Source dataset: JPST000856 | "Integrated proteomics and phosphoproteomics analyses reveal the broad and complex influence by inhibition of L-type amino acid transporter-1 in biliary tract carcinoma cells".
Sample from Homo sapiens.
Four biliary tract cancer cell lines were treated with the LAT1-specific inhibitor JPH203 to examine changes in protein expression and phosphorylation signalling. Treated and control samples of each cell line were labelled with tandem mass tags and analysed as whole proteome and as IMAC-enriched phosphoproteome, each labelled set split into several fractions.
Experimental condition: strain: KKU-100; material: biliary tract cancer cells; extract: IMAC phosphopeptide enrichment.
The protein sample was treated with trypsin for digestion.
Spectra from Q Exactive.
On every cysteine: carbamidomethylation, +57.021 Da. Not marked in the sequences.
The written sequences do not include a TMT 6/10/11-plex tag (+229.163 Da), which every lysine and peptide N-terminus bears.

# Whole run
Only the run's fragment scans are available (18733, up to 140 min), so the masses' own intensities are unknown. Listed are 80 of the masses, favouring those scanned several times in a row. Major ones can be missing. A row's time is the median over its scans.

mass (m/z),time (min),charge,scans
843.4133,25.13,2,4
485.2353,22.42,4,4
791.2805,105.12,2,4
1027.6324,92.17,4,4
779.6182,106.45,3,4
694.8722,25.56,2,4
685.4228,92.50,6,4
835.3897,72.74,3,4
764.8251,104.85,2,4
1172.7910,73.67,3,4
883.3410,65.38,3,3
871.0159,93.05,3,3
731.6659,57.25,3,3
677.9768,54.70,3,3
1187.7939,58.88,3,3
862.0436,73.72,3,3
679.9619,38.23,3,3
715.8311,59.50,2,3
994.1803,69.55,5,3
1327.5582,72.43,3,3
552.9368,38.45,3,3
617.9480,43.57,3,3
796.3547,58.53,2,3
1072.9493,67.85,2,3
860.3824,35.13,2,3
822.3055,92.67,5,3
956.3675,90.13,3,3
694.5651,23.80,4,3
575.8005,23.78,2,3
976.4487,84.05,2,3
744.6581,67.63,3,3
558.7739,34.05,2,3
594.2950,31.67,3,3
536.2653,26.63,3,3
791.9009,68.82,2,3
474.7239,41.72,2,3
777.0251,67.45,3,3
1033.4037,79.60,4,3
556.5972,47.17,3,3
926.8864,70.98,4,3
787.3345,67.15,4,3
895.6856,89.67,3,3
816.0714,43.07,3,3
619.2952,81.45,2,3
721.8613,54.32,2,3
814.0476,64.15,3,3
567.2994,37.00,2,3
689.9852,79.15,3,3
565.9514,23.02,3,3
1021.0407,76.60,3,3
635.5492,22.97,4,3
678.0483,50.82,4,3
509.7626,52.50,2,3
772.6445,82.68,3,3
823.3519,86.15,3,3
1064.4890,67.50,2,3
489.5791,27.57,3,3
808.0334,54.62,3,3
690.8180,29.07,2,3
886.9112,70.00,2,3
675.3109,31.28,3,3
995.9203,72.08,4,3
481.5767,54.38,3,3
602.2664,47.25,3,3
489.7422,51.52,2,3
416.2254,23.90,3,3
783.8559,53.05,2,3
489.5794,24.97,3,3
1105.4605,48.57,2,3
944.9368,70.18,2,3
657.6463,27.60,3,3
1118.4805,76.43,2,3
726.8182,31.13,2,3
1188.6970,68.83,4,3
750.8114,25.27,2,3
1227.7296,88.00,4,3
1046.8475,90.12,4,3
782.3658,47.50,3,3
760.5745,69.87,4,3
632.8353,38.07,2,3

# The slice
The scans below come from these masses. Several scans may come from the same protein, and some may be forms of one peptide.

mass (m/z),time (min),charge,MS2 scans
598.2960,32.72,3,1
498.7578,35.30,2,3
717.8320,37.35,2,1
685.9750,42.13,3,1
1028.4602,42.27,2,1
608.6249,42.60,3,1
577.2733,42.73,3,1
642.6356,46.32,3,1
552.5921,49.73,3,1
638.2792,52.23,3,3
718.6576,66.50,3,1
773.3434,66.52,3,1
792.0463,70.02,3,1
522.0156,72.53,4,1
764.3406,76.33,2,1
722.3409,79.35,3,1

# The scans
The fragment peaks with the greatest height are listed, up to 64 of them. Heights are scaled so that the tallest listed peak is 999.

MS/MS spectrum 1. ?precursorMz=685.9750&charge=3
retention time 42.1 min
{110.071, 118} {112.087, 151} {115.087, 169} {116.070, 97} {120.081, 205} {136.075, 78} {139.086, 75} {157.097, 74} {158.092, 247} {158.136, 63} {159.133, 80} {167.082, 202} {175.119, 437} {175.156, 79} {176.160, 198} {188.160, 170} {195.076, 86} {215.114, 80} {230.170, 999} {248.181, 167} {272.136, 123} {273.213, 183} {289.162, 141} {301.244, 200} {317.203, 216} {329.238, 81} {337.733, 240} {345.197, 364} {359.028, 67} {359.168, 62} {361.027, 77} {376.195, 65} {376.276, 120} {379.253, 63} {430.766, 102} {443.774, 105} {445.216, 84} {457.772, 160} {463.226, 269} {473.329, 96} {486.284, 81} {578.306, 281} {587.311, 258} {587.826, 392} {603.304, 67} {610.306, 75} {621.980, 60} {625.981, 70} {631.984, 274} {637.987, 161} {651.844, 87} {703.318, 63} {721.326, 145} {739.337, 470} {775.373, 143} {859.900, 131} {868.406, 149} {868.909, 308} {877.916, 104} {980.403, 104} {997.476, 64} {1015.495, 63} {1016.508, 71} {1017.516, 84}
What each peak is: y1 +R at 175.119, y3 +GG at 289.162, y4 +S at 376.195, y5 +S at 463.226, y7 +FE at 739.337, b1 +D at 345.197, y1-NH3 at 158.092, y2-NH3 at 215.114, y3-NH3 at 272.136, y4-NH3 at 359.168, y5-H2O at 445.216, y7-H2O at 721.326, y10-H3PO4 at 980.403, b7-H3PO4++ at 610.306, a1 at 317.203, R-NH3 immonium at 112.087, F immonium at 120.081, intact tag at 230.170
Putative IDs:
1. DKM(ox)EGS(ph)DFESSGGR - 99%

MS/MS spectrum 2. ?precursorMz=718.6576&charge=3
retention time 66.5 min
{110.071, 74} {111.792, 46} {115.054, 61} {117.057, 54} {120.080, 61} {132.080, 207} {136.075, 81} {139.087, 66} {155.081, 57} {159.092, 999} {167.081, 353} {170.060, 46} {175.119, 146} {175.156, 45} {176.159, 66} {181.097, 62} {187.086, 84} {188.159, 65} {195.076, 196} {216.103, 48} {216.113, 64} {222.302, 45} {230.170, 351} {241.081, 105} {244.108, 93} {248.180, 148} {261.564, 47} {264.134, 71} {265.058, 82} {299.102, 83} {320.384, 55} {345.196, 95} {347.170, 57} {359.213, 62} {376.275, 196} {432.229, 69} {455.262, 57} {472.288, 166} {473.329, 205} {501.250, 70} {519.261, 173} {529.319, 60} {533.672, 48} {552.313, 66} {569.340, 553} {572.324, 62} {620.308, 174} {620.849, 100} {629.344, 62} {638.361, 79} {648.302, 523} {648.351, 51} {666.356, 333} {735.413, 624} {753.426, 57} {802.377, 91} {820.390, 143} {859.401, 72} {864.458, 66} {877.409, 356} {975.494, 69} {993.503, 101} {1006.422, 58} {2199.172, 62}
What each peak is: y1 +R at 175.119, y4 +PSI at 472.288, y5 +P at 569.340, b1 +D at 345.196, b2 +S at 432.229, b3 +S at 519.261, b4 +E at 648.302, b6 +AT at 820.390, b7 +G at 877.409, y4-NH3 at 455.262, y5-NH3 at 552.313, y6-H3PO4 at 638.361, y7-H3PO4 at 735.413, y8-H3PO4 at 864.458, y9-H3PO4 at 993.503, b3-H2O at 501.250, b6-H2O at 802.377, b7-H2O at 859.401, a4 at 620.308, int. GW-CO at 216.113, int. GW at 244.108, int. PS(ph) at 265.058, W immonium at 159.092, intact tag at 230.170
Putative IDs:
1. DSSEATGWEEPS(ph)PPSIR - 99%

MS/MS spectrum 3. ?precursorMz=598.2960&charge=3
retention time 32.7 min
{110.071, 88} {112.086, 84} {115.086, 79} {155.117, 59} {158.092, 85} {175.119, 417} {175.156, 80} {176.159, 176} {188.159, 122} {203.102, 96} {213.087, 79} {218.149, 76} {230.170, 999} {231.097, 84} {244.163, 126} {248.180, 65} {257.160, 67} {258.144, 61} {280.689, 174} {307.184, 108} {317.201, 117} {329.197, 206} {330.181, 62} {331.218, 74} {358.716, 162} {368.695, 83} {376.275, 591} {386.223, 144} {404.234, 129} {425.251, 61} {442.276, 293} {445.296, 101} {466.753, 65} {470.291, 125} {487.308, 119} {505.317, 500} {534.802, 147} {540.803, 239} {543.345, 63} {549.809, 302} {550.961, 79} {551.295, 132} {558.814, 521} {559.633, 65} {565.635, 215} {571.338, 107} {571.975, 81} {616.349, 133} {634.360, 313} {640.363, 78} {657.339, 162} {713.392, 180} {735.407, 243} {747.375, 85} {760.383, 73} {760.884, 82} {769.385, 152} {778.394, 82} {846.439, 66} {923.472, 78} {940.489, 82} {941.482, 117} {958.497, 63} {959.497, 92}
What each peak is: y1 +K at 376.275, y2 +E at 505.317, y3 +E at 634.360, y4 +T at 735.407, b1 +T at 331.218, b2++ +R at 244.163, y2-H2O at 487.308, y3-H2O at 616.349, y5-H2O at 846.439, b2-NH3 at 470.291, b3-NH3 at 571.338, b4-H3PO4++ at 329.197, prec-H3PO4+++ at 565.635, R-NH3 immonium at 112.086, intact tag at 230.170
Putative IDs:
1. TRTS(ph)SSETEEK - 85%
2. TRT(ph)SSSETEEK - 5%
Positional isomers that this scan does not fully resolve.

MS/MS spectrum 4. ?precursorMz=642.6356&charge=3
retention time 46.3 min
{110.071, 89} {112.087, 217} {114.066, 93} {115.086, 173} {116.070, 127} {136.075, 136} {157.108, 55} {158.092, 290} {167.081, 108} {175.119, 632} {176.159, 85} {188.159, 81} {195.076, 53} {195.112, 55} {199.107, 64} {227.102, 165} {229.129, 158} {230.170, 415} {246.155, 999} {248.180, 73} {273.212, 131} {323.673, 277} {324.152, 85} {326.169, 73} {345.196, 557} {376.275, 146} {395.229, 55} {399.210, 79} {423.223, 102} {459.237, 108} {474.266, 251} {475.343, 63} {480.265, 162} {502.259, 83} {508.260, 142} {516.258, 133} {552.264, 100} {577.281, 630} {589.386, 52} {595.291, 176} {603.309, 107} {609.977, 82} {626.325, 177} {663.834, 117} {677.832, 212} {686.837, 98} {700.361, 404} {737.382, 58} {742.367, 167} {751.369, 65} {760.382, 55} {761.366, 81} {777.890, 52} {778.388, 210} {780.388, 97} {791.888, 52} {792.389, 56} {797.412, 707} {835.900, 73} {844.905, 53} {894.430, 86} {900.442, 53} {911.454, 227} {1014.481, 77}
What each peak is: y1 +R at 175.119, y2 +A at 246.155, y4 +VE at 474.266, y5 +E at 603.309, y6 +P at 700.361, y7 +P at 797.412, y7++ at 399.210, y8 +N at 911.454, y11++ +PSR at 626.325, b1 +D at 345.196, b2 +Y at 508.260, y1-H2O at 157.108, y1-NH3 at 158.092, y2-NH3 at 229.129, y7-NH3 at 780.388, y8-NH3 at 894.430, y13-H3PO4++ at 742.367, b3-H3PO4 at 577.281, b5-H3PO4 at 761.366, b6-H3PO4++ at 459.237, b7-H3PO4++ at 516.258, b10-H3PO4++ at 677.832, b12-H3PO4++ at 791.888, a2 at 480.265, prec-H3PO4+++ at 609.977, int. PP at 195.112, int. PE-CO at 199.107, int. PE at 227.102, int. PPE at 324.152, int. PEV at 326.169, int. PPEV at 423.223, int. PPEVE at 552.264, R-NH3 immonium at 112.087, Y immonium at 136.075, intact tag at 230.170, b12-H3PO4++ 13C at 792.389
Putative IDs:
1. DYS(ph)PSRNPPEVEAR - 90%
2. DYSPS(ph)RNPPEVEAR - 10%
Positional isomers that this scan does not fully resolve.

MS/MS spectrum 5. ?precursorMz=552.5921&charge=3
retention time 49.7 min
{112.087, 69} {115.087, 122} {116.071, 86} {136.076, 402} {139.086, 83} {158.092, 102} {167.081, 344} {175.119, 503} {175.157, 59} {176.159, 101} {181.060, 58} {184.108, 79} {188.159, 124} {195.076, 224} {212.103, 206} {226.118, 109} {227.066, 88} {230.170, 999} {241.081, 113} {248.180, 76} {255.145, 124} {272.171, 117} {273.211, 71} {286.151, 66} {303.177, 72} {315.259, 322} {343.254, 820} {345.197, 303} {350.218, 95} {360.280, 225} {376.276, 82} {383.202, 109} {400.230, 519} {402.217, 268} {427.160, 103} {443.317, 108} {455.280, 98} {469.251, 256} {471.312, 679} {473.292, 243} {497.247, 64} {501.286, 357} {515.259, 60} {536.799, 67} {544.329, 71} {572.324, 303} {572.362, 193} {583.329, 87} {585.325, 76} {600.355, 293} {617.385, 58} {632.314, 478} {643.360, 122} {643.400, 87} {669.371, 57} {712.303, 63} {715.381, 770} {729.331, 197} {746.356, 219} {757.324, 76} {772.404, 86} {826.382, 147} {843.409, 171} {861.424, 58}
What each peak is: y1 +R at 175.119, y2 +Q at 303.177, y3 +P at 400.230, b1 +L at 343.254, b2 +Q at 471.312, b3 +E at 600.355, b4 +D at 715.381, y1-NH3 at 158.092, y2-NH3 at 286.151, y3-NH3 at 383.202, y4-H3PO4 at 469.251, y5-H3PO4 at 632.314, y6-H3PO4 at 746.356, y7-H3PO4 at 843.409, b3-NH3 at 583.329, a1 at 315.259, a2 at 443.317, a3 at 572.362, int. PN-CO at 184.108, int. PN at 212.103, int. PQ at 226.118, R-NH3 immonium at 112.087, Y immonium at 136.076, intact tag at 230.170
Putative IDs:
1. LQEDPNYS(ph)PQR - 99%

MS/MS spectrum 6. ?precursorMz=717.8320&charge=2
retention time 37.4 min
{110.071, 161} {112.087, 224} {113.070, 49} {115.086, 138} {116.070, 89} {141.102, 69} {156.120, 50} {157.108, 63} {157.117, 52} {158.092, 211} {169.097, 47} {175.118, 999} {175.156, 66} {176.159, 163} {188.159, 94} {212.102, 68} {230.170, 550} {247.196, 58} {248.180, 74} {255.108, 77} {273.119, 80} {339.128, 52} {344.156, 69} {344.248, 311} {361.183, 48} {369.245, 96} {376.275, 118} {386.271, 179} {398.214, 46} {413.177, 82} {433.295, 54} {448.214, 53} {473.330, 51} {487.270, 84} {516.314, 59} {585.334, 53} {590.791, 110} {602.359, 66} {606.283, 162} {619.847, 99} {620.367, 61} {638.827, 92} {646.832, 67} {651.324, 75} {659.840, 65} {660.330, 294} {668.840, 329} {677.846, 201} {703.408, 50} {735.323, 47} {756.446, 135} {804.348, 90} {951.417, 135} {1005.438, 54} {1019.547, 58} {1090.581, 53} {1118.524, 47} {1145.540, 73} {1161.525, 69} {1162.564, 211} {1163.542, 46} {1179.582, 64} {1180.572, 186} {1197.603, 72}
What each peak is: y1 +R at 175.118, y3 +AD at 361.183, y4 +S at 448.214, y6 +GT at 606.283, y7 +E at 735.323, b1 +R at 386.271, y1-H2O at 157.108, y1-NH3 at 158.092, y2-NH3 at 273.119, y3-NH3 at 344.156, y8-H3PO4 at 804.348, y9-H3PO4 at 951.417, b2-NH3 at 516.314, b3-H3PO4 at 602.359, b9-H3PO4 at 1162.564, prec-H3PO4++ at 668.840, R-NH3 immonium at 112.087, intact tag at 230.170
Putative IDs:
1. RFS(ph)EGTSADR - 98%

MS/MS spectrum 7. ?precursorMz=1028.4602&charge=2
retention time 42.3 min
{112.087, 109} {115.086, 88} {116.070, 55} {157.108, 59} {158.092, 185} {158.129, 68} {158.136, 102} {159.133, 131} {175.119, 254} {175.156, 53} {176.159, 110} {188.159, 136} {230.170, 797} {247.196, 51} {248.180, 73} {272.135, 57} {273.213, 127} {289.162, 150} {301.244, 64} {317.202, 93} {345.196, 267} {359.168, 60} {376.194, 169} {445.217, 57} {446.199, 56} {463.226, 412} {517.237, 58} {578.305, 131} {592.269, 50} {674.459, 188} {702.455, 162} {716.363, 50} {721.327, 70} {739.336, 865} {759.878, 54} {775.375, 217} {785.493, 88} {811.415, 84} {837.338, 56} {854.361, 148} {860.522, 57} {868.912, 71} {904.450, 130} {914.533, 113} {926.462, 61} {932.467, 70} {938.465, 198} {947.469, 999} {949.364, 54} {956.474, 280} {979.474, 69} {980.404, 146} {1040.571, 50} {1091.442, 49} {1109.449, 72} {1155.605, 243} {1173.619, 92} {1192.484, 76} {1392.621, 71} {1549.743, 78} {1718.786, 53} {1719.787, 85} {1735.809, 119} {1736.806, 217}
Same neutral mass as scan 1, at another charge and at about the same time. The peaks in common include that scan's b1, y1, y3, y4, y5 and y7.
What each peak is: y1 +R at 175.119, y3 +GG at 289.162, y4 +S at 376.194, y5 +S at 463.226, y6 +E at 592.269, y7 +F at 739.336, y8 +D at 854.361, b1 +D at 345.196, b2 +K at 702.455, y1-H2O at 157.108, y1-NH3 at 158.092, y3-NH3 at 272.135, y4-NH3 at 359.168, y5-H2O at 445.217, y5-NH3 at 446.199, y7-H2O at 721.327, y8-NH3 at 837.338, y10-H3PO4 at 980.404, y11-H3PO4 at 1109.449, b3-CH4SO at 785.493, b4-CH4SO at 914.533, a1 at 317.202, a2 at 674.459, prec-H3PO4++ at 979.474, R-NH3 immonium at 112.087, intact tag at 230.170
Putative IDs:
1. DKM(ox)EGS(ph)DFESSGGR - 99%

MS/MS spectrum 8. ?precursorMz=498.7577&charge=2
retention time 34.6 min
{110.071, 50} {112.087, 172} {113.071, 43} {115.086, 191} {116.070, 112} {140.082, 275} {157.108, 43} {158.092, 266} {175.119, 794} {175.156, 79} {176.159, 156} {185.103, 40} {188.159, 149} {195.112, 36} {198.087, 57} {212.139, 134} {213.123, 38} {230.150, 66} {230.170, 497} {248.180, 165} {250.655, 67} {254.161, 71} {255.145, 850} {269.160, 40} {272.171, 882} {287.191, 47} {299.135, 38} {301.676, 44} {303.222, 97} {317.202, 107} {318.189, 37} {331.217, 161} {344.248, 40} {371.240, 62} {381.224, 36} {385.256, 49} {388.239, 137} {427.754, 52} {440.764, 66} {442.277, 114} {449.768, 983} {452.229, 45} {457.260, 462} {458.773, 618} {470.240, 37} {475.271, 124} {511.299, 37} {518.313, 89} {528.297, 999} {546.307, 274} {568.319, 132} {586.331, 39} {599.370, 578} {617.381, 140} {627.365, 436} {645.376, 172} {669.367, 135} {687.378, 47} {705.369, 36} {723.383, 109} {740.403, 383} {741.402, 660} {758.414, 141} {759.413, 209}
What each peak is: y1 +R at 175.119, y2 +P at 272.171, y3 +V at 371.240, y4 +A at 442.277, b1 +T at 331.217, b2 +G at 388.239, y1-H2O at 157.108, y1-NH3 at 158.092, y2-H2O at 254.161, y2-NH3 at 255.145, y5-H3PO4 at 511.299, y6-H3PO4 at 568.319, b3-H3PO4 at 457.260, b4-H3PO4 at 528.297, b5-H3PO4 at 627.365, a1 at 303.222, prec-H3PO4++ at 449.768, R-NH3 immonium at 112.087, intact tag at 230.170
Putative IDs:
1. TGS(ph)AVPR - 99%

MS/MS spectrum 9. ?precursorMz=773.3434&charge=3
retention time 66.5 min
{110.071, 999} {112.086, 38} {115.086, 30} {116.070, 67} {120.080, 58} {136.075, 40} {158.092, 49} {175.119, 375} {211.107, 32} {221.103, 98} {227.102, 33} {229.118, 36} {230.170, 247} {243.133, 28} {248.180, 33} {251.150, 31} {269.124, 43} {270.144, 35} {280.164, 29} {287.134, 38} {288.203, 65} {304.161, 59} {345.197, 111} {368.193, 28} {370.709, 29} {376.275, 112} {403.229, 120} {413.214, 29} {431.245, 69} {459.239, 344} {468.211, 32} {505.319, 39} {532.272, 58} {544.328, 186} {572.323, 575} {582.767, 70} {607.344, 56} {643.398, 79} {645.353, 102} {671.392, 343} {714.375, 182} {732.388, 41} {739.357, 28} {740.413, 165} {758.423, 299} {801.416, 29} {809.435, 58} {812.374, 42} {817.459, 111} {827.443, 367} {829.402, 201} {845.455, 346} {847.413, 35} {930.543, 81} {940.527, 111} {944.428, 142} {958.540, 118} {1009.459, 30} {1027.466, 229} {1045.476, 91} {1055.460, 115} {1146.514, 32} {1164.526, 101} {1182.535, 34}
What each peak is: y1 +R at 175.119, y2 +E at 304.161, y3 +V at 403.229, y4 +E at 532.272, y5 +L at 645.353, b1 +D at 345.197, b2 +N at 459.239, b3 +L at 572.323, b4 +V at 671.392, b5 +S at 758.423, b6 +S at 845.455, b7 +I at 958.540, y1-NH3 at 158.092, y2-NH3 at 287.134, y6-H3PO4 at 714.375, y7-H3PO4 at 829.402, y8-H3PO4 at 944.428, b5-H2O at 740.413, b6-H2O at 827.443, b7-H2O at 940.527, a2 at 431.245, a3 at 544.328, a4 at 643.398, a6 at 817.459, a7 at 930.543, int. EV-H2O at 211.107, int. EV at 229.118, int. LE at 243.133, int. IH at 251.150, H immonium at 110.071, R-NH3 immonium at 112.086, intact tag at 230.170
Putative IDs:
1. DNLVSSIHT(ph)DDS(ph)LEVER - 60%
2. DNLVSS(ph)IHTDDS(ph)LEVER - 30%
3. DNLVS(ph)SIHTDDS(ph)LEVER - 5%
Positional isomers that this scan does not fully resolve.

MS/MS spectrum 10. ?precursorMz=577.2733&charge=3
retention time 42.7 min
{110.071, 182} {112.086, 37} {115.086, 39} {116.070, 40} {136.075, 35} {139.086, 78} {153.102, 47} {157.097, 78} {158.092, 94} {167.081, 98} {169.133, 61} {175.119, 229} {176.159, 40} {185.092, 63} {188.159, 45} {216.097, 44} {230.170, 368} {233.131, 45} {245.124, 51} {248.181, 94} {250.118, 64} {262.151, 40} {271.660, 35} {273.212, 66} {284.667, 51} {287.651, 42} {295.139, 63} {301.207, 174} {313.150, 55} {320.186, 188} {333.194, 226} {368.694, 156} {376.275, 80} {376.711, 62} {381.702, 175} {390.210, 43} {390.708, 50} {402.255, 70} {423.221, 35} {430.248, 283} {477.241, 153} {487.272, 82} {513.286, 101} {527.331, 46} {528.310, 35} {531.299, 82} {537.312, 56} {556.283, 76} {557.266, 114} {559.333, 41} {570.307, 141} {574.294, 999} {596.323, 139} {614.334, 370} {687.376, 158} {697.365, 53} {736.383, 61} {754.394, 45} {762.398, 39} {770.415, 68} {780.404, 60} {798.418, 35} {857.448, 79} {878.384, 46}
What each peak is: y1 +R at 175.119, y2 +S at 262.151, y3 +Q at 390.210, y4 +S at 477.241, y5 +P at 574.294, y5++ at 287.651, y6 +I at 687.376, b1 +A at 301.207, b2 +E at 430.248, b3 +T at 531.299, y1-NH3 at 158.092, y2-NH3 at 245.124, y5-H2O at 556.283, y5-NH3 at 557.266, y7-CH4SO at 770.415, y8-CH4SO at 857.448, b3-H2O at 513.286, b4-H3PO4 at 614.334, b6-H3PO4 at 798.418, b6-H2O at 878.384, a1 at 273.212, a2 at 402.255, int. PS-CO at 157.097, int. PS-H2O at 167.081, int. PS at 185.092, int. SQ at 216.097, int. PSQ-H2O at 295.139, int. PSQ at 313.150, R-NH3 immonium at 112.086, intact tag at 230.170
Putative IDs:
1. AETT(ph)PSM(ox)IPSQSR - 95%

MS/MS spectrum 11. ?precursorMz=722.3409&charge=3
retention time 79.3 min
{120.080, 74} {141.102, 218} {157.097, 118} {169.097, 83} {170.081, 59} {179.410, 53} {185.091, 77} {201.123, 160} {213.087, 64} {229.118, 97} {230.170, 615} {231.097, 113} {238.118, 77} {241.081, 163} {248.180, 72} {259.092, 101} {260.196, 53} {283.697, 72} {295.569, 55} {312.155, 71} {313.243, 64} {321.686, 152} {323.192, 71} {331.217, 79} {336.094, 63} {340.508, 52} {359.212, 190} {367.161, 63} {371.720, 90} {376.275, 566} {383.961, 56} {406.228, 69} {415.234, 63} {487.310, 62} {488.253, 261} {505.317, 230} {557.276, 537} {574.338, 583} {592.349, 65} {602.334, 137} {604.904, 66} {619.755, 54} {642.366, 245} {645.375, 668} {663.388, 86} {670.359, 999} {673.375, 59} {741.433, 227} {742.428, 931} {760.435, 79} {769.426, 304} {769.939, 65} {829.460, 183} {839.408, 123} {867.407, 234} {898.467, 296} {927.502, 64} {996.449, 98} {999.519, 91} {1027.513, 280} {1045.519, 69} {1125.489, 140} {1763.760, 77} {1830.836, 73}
What each peak is: y1 +K at 376.275, y2 +E at 505.317, b1 +E at 359.212, b2 +E at 488.253, b5 +S(ph)LV at 867.407, b6 +E at 996.449, b7 +E at 1125.489, y2-H2O at 487.310, y3-H3PO4 at 574.338, y4-H3PO4 at 645.375, y4-H3PO4++ at 323.192, y5-H3PO4 at 742.428, y5-H3PO4++ at 371.720, y6-H3PO4 at 829.460, y6-H3PO4++ at 415.234, b3-H3PO4 at 557.276, b4-H3PO4 at 670.359, b5-H3PO4 at 769.426, b6-H3PO4 at 898.467, b7-H3PO4 at 1027.513, a1 at 331.217, a5 at 839.408, int. PA-CO at 141.102, int. SP-CO at 157.097, int. PA at 169.097, int. SP at 185.091, int. LS at 201.123, int. VE at 229.118, int. EE-CO at 231.097, int. EE-H2O at 241.081, int. EE at 259.092, int. PAS(ph) at 336.094, intact tag at 230.170
Putative IDs:
1. EES(ph)LVEELSPAS(ph)EK - 75%
2. EES(ph)LVEELS(ph)PASEK - 20%
Positional isomers that this scan does not fully resolve.

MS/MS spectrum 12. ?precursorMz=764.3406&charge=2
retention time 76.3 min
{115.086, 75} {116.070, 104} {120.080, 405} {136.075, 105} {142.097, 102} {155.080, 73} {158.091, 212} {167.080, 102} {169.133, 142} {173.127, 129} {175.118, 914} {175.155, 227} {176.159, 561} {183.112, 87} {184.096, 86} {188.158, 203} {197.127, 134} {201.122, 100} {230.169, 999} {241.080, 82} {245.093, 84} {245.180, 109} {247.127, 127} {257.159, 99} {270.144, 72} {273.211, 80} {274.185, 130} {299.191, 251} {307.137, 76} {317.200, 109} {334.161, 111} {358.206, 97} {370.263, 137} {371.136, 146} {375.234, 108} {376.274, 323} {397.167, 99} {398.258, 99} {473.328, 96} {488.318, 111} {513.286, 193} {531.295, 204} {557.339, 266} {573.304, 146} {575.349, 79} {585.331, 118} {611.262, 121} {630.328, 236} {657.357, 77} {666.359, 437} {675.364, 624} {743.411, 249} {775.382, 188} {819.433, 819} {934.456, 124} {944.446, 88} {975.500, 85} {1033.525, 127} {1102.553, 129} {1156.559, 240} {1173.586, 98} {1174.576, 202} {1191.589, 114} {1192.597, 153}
What each peak is: y1 +R at 175.118, y2 +V at 274.185, y3 +T at 375.234, y4 +L at 488.318, b1 +S(ph) at 397.167, b3 +VD at 611.262, y1-NH3 at 158.091, y2-NH3 at 257.159, y3-NH3 at 358.206, y5-H3PO4 at 557.339, y7-H3PO4 at 819.433, y8-H3PO4 at 934.456, y9-H3PO4 at 1033.525, b2-H3PO4 at 398.258, b3-H3PO4 at 513.286, b5-H3PO4 at 775.382, F immonium at 120.080, intact tag at 230.169
Putative IDs:
1. S(ph)VDFDS(ph)LTVR - 99%

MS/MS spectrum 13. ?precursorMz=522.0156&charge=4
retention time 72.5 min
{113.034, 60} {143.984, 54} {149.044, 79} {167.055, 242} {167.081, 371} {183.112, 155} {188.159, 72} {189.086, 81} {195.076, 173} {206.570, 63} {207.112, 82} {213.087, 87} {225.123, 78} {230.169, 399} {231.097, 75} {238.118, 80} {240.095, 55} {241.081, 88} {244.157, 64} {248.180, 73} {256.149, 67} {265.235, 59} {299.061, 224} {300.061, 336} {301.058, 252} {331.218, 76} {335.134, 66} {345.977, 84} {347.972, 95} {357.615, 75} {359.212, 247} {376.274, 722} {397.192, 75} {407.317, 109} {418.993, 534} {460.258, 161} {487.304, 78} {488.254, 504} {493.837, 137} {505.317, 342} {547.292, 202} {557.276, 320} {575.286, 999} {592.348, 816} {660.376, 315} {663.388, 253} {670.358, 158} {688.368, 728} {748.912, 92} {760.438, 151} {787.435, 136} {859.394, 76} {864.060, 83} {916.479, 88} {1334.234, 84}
What each peak is: y1 +K at 376.274, y2 +E at 505.317, y3 +S at 592.348, y4 +A at 663.388, y5 +P at 760.438, b1 +E at 359.212, b2 +E at 488.254, b3 +S at 575.286, b4 +L at 688.368, b5 +V at 787.435, b6 +E at 916.479, y2-H2O at 487.304, y2-H2O++ at 244.157, b3-H2O at 557.276, b4-H2O at 670.358, a1 at 331.218, a2 at 460.258, a3 at 547.292, a4 at 660.376, intact tag at 230.169
Putative IDs:
1. EESLVEELS(ph)PASEK - 99%

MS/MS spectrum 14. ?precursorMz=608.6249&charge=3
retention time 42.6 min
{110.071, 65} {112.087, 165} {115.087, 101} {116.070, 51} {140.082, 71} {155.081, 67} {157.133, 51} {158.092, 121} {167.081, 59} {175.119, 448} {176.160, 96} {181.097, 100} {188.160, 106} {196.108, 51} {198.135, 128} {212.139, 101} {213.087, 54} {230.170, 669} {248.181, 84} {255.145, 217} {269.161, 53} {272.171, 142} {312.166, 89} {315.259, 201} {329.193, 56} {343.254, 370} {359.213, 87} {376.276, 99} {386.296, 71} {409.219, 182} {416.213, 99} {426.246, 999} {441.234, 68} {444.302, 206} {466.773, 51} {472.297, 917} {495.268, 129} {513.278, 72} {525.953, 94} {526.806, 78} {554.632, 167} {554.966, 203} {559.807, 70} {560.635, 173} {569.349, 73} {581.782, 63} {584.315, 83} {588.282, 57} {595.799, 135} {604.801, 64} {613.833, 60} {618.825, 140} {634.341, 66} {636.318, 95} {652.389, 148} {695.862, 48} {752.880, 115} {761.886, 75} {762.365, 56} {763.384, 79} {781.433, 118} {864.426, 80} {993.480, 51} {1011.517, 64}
What each peak is: y1 +R at 175.119, y2 +P at 272.171, y3 +G at 329.193, y4 +P at 426.246, b1 +L at 343.254, b2 +E at 472.297, b3 +P at 569.349, y1-NH3 at 158.092, y2-NH3 at 255.145, y3-NH3 at 312.166, y4-NH3 at 409.219, y5-H3PO4 at 495.268, y8-H3PO4++ at 441.234, b4-CH4SO at 652.389, b5-CH4SO at 781.433, b7-CH4SO at 1011.517, a1 at 315.259, a2 at 444.302, int. PG at 155.081, R-NH3 immonium at 112.087, intact tag at 230.170
Putative IDs:
1. LEPM(ox)ETERS(ph)PGPR - 70%
2. LEPM(ox)ET(ph)ERSPGPR - 30%
Positional isomers that this scan does not fully resolve.

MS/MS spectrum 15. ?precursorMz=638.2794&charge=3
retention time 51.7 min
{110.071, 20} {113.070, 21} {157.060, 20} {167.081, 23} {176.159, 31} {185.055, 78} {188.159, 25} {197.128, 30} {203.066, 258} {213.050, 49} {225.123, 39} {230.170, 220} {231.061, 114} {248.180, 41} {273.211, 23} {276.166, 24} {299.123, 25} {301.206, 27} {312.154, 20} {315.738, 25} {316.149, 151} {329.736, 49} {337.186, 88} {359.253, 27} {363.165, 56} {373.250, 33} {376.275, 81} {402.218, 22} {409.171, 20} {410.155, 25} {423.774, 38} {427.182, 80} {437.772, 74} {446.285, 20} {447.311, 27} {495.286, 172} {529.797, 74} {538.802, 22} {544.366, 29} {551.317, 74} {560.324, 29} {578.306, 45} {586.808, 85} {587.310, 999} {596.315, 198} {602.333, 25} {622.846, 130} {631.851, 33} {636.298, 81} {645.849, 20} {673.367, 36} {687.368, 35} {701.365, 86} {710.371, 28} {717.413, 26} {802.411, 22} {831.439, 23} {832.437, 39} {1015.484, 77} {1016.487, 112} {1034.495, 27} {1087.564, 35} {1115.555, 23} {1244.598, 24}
What each peak is: b1 +A at 301.206, b2++ +K at 329.736, b3++ +S at 373.250, b4++ +E at 437.772, b5++ +D at 495.286, b7++ +S(ph)D at 636.298, y2-H3PO4 at 203.066, y3-H3PO4 at 316.149, b6-H3PO4++ at 529.797, b7-H3PO4++ at 587.310, b9-H3PO4++ at 701.365, a1 at 273.211, intact tag at 230.170
Putative IDs:
1. AKSEDS(ph)DVELS(ph)D - 99%

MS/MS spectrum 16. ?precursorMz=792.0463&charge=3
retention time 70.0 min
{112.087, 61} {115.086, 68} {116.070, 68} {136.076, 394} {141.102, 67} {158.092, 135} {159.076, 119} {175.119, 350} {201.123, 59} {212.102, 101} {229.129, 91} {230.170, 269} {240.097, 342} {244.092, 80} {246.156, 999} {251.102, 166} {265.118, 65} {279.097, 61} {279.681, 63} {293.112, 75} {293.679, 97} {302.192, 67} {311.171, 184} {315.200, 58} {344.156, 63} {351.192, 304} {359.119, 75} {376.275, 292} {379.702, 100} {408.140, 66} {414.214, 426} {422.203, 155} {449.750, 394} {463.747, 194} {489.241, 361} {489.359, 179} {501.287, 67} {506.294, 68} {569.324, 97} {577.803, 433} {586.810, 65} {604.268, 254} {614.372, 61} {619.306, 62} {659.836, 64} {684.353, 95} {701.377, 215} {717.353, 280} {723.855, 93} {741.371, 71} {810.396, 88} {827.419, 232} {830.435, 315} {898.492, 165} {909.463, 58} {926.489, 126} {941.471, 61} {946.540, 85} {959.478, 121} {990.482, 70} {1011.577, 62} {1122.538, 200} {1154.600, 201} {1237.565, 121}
What each peak is: y1 +R at 175.119, y2 +A at 246.156, y4 +QD at 489.241, y5 +D at 604.268, y6 +I at 717.353, y7 +L at 830.435, y8 +E at 959.478, y9 +Y at 1122.538, y10 +D at 1237.565, b3++ +RAE at 293.679, b4 +D at 701.377, b4++ at 351.192, b5++ +G at 379.702, y1-NH3 at 158.092, y2-NH3 at 229.129, y3-NH3 at 344.156, y8-H2O at 941.471, b3-NH3 at 569.324, b4-NH3 at 684.353, b5-NH3 at 741.371, b6-H3PO4 at 827.419, b6-H3PO4++ at 414.214, b7-H3PO4 at 926.489, b7-H3PO4++ at 463.747, b9-H3PO4 at 1154.600, b9-H3PO4++ at 577.803, b11-H3PO4++ at 723.855, int. DQ at 244.092, int. DY-CO at 251.102, int. YE-CO at 265.118, int. DY at 279.097, int. YE at 293.112, int. DQD at 359.119, int. DYE at 408.140, R-NH3 immonium at 112.087, Y immonium at 136.076, intact tag at 230.170
Putative IDs:
1. RAEDGS(ph)VIDYELIDQDAR - 99%

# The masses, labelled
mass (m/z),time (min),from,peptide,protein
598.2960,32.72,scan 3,TRTS(ph)SSETEEK (site uncertain),CD2AP
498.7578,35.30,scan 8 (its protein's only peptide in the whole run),TGS(ph)AVPR,THOP1 (rests on one peptide)
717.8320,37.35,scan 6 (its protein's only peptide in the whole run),RFS(ph)EGTSADR,PSMC6 (rests on one peptide)
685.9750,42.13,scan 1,DKM(ox)EGS(ph)DFESSGGR,ING5
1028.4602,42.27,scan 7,DKM(ox)EGS(ph)DFESSGGR,ING5
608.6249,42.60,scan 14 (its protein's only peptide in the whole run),LEPM(ox)ETERS(ph)PGPR (site uncertain),ZNF263 (rests on one peptide)
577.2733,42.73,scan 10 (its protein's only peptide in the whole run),AETT(ph)PSM(ox)IPSQSR,CLMP (rests on one peptide)
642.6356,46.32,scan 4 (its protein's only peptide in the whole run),DYS(ph)PSRNPPEVEAR (site uncertain),FBRSL1 (rests on one peptide)
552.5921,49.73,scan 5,LQEDPNYS(ph)PQR,BAG6
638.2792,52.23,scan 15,AKSEDS(ph)DVELS(ph)D,ZMYM4
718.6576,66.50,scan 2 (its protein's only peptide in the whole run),DSSEATGWEEPS(ph)PPSIR,TNRC6C (rests on one peptide)
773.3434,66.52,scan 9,DNLVSSIHT(ph)DDS(ph)LEVER (site uncertain),ZMYM4
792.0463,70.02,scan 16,RAEDGS(ph)VIDYELIDQDAR,ANXA2
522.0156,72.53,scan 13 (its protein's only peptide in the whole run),EESLVEELS(ph)PASEK,BCL2L13 (rests on one peptide)
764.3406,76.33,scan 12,S(ph)VDFDS(ph)LTVR,CD2AP
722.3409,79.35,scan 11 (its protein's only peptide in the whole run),EES(ph)LVEELSPAS(ph)EK (site uncertain),BCL2L13 (rests on one peptide)

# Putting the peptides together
- Scans 3 and 12: 2 peptides of CD2-associated protein (CD2AP, Q9Y5K6). These scans cover residues 229-239 and 458-467 of its 639 residues.
- Scans 9 and 15: 2 peptides of Zinc finger MYM-type protein 4 (ZMYM4, Q5VZL5). These scans cover residues 99-115 and 1537-1548 of its 1548 residues.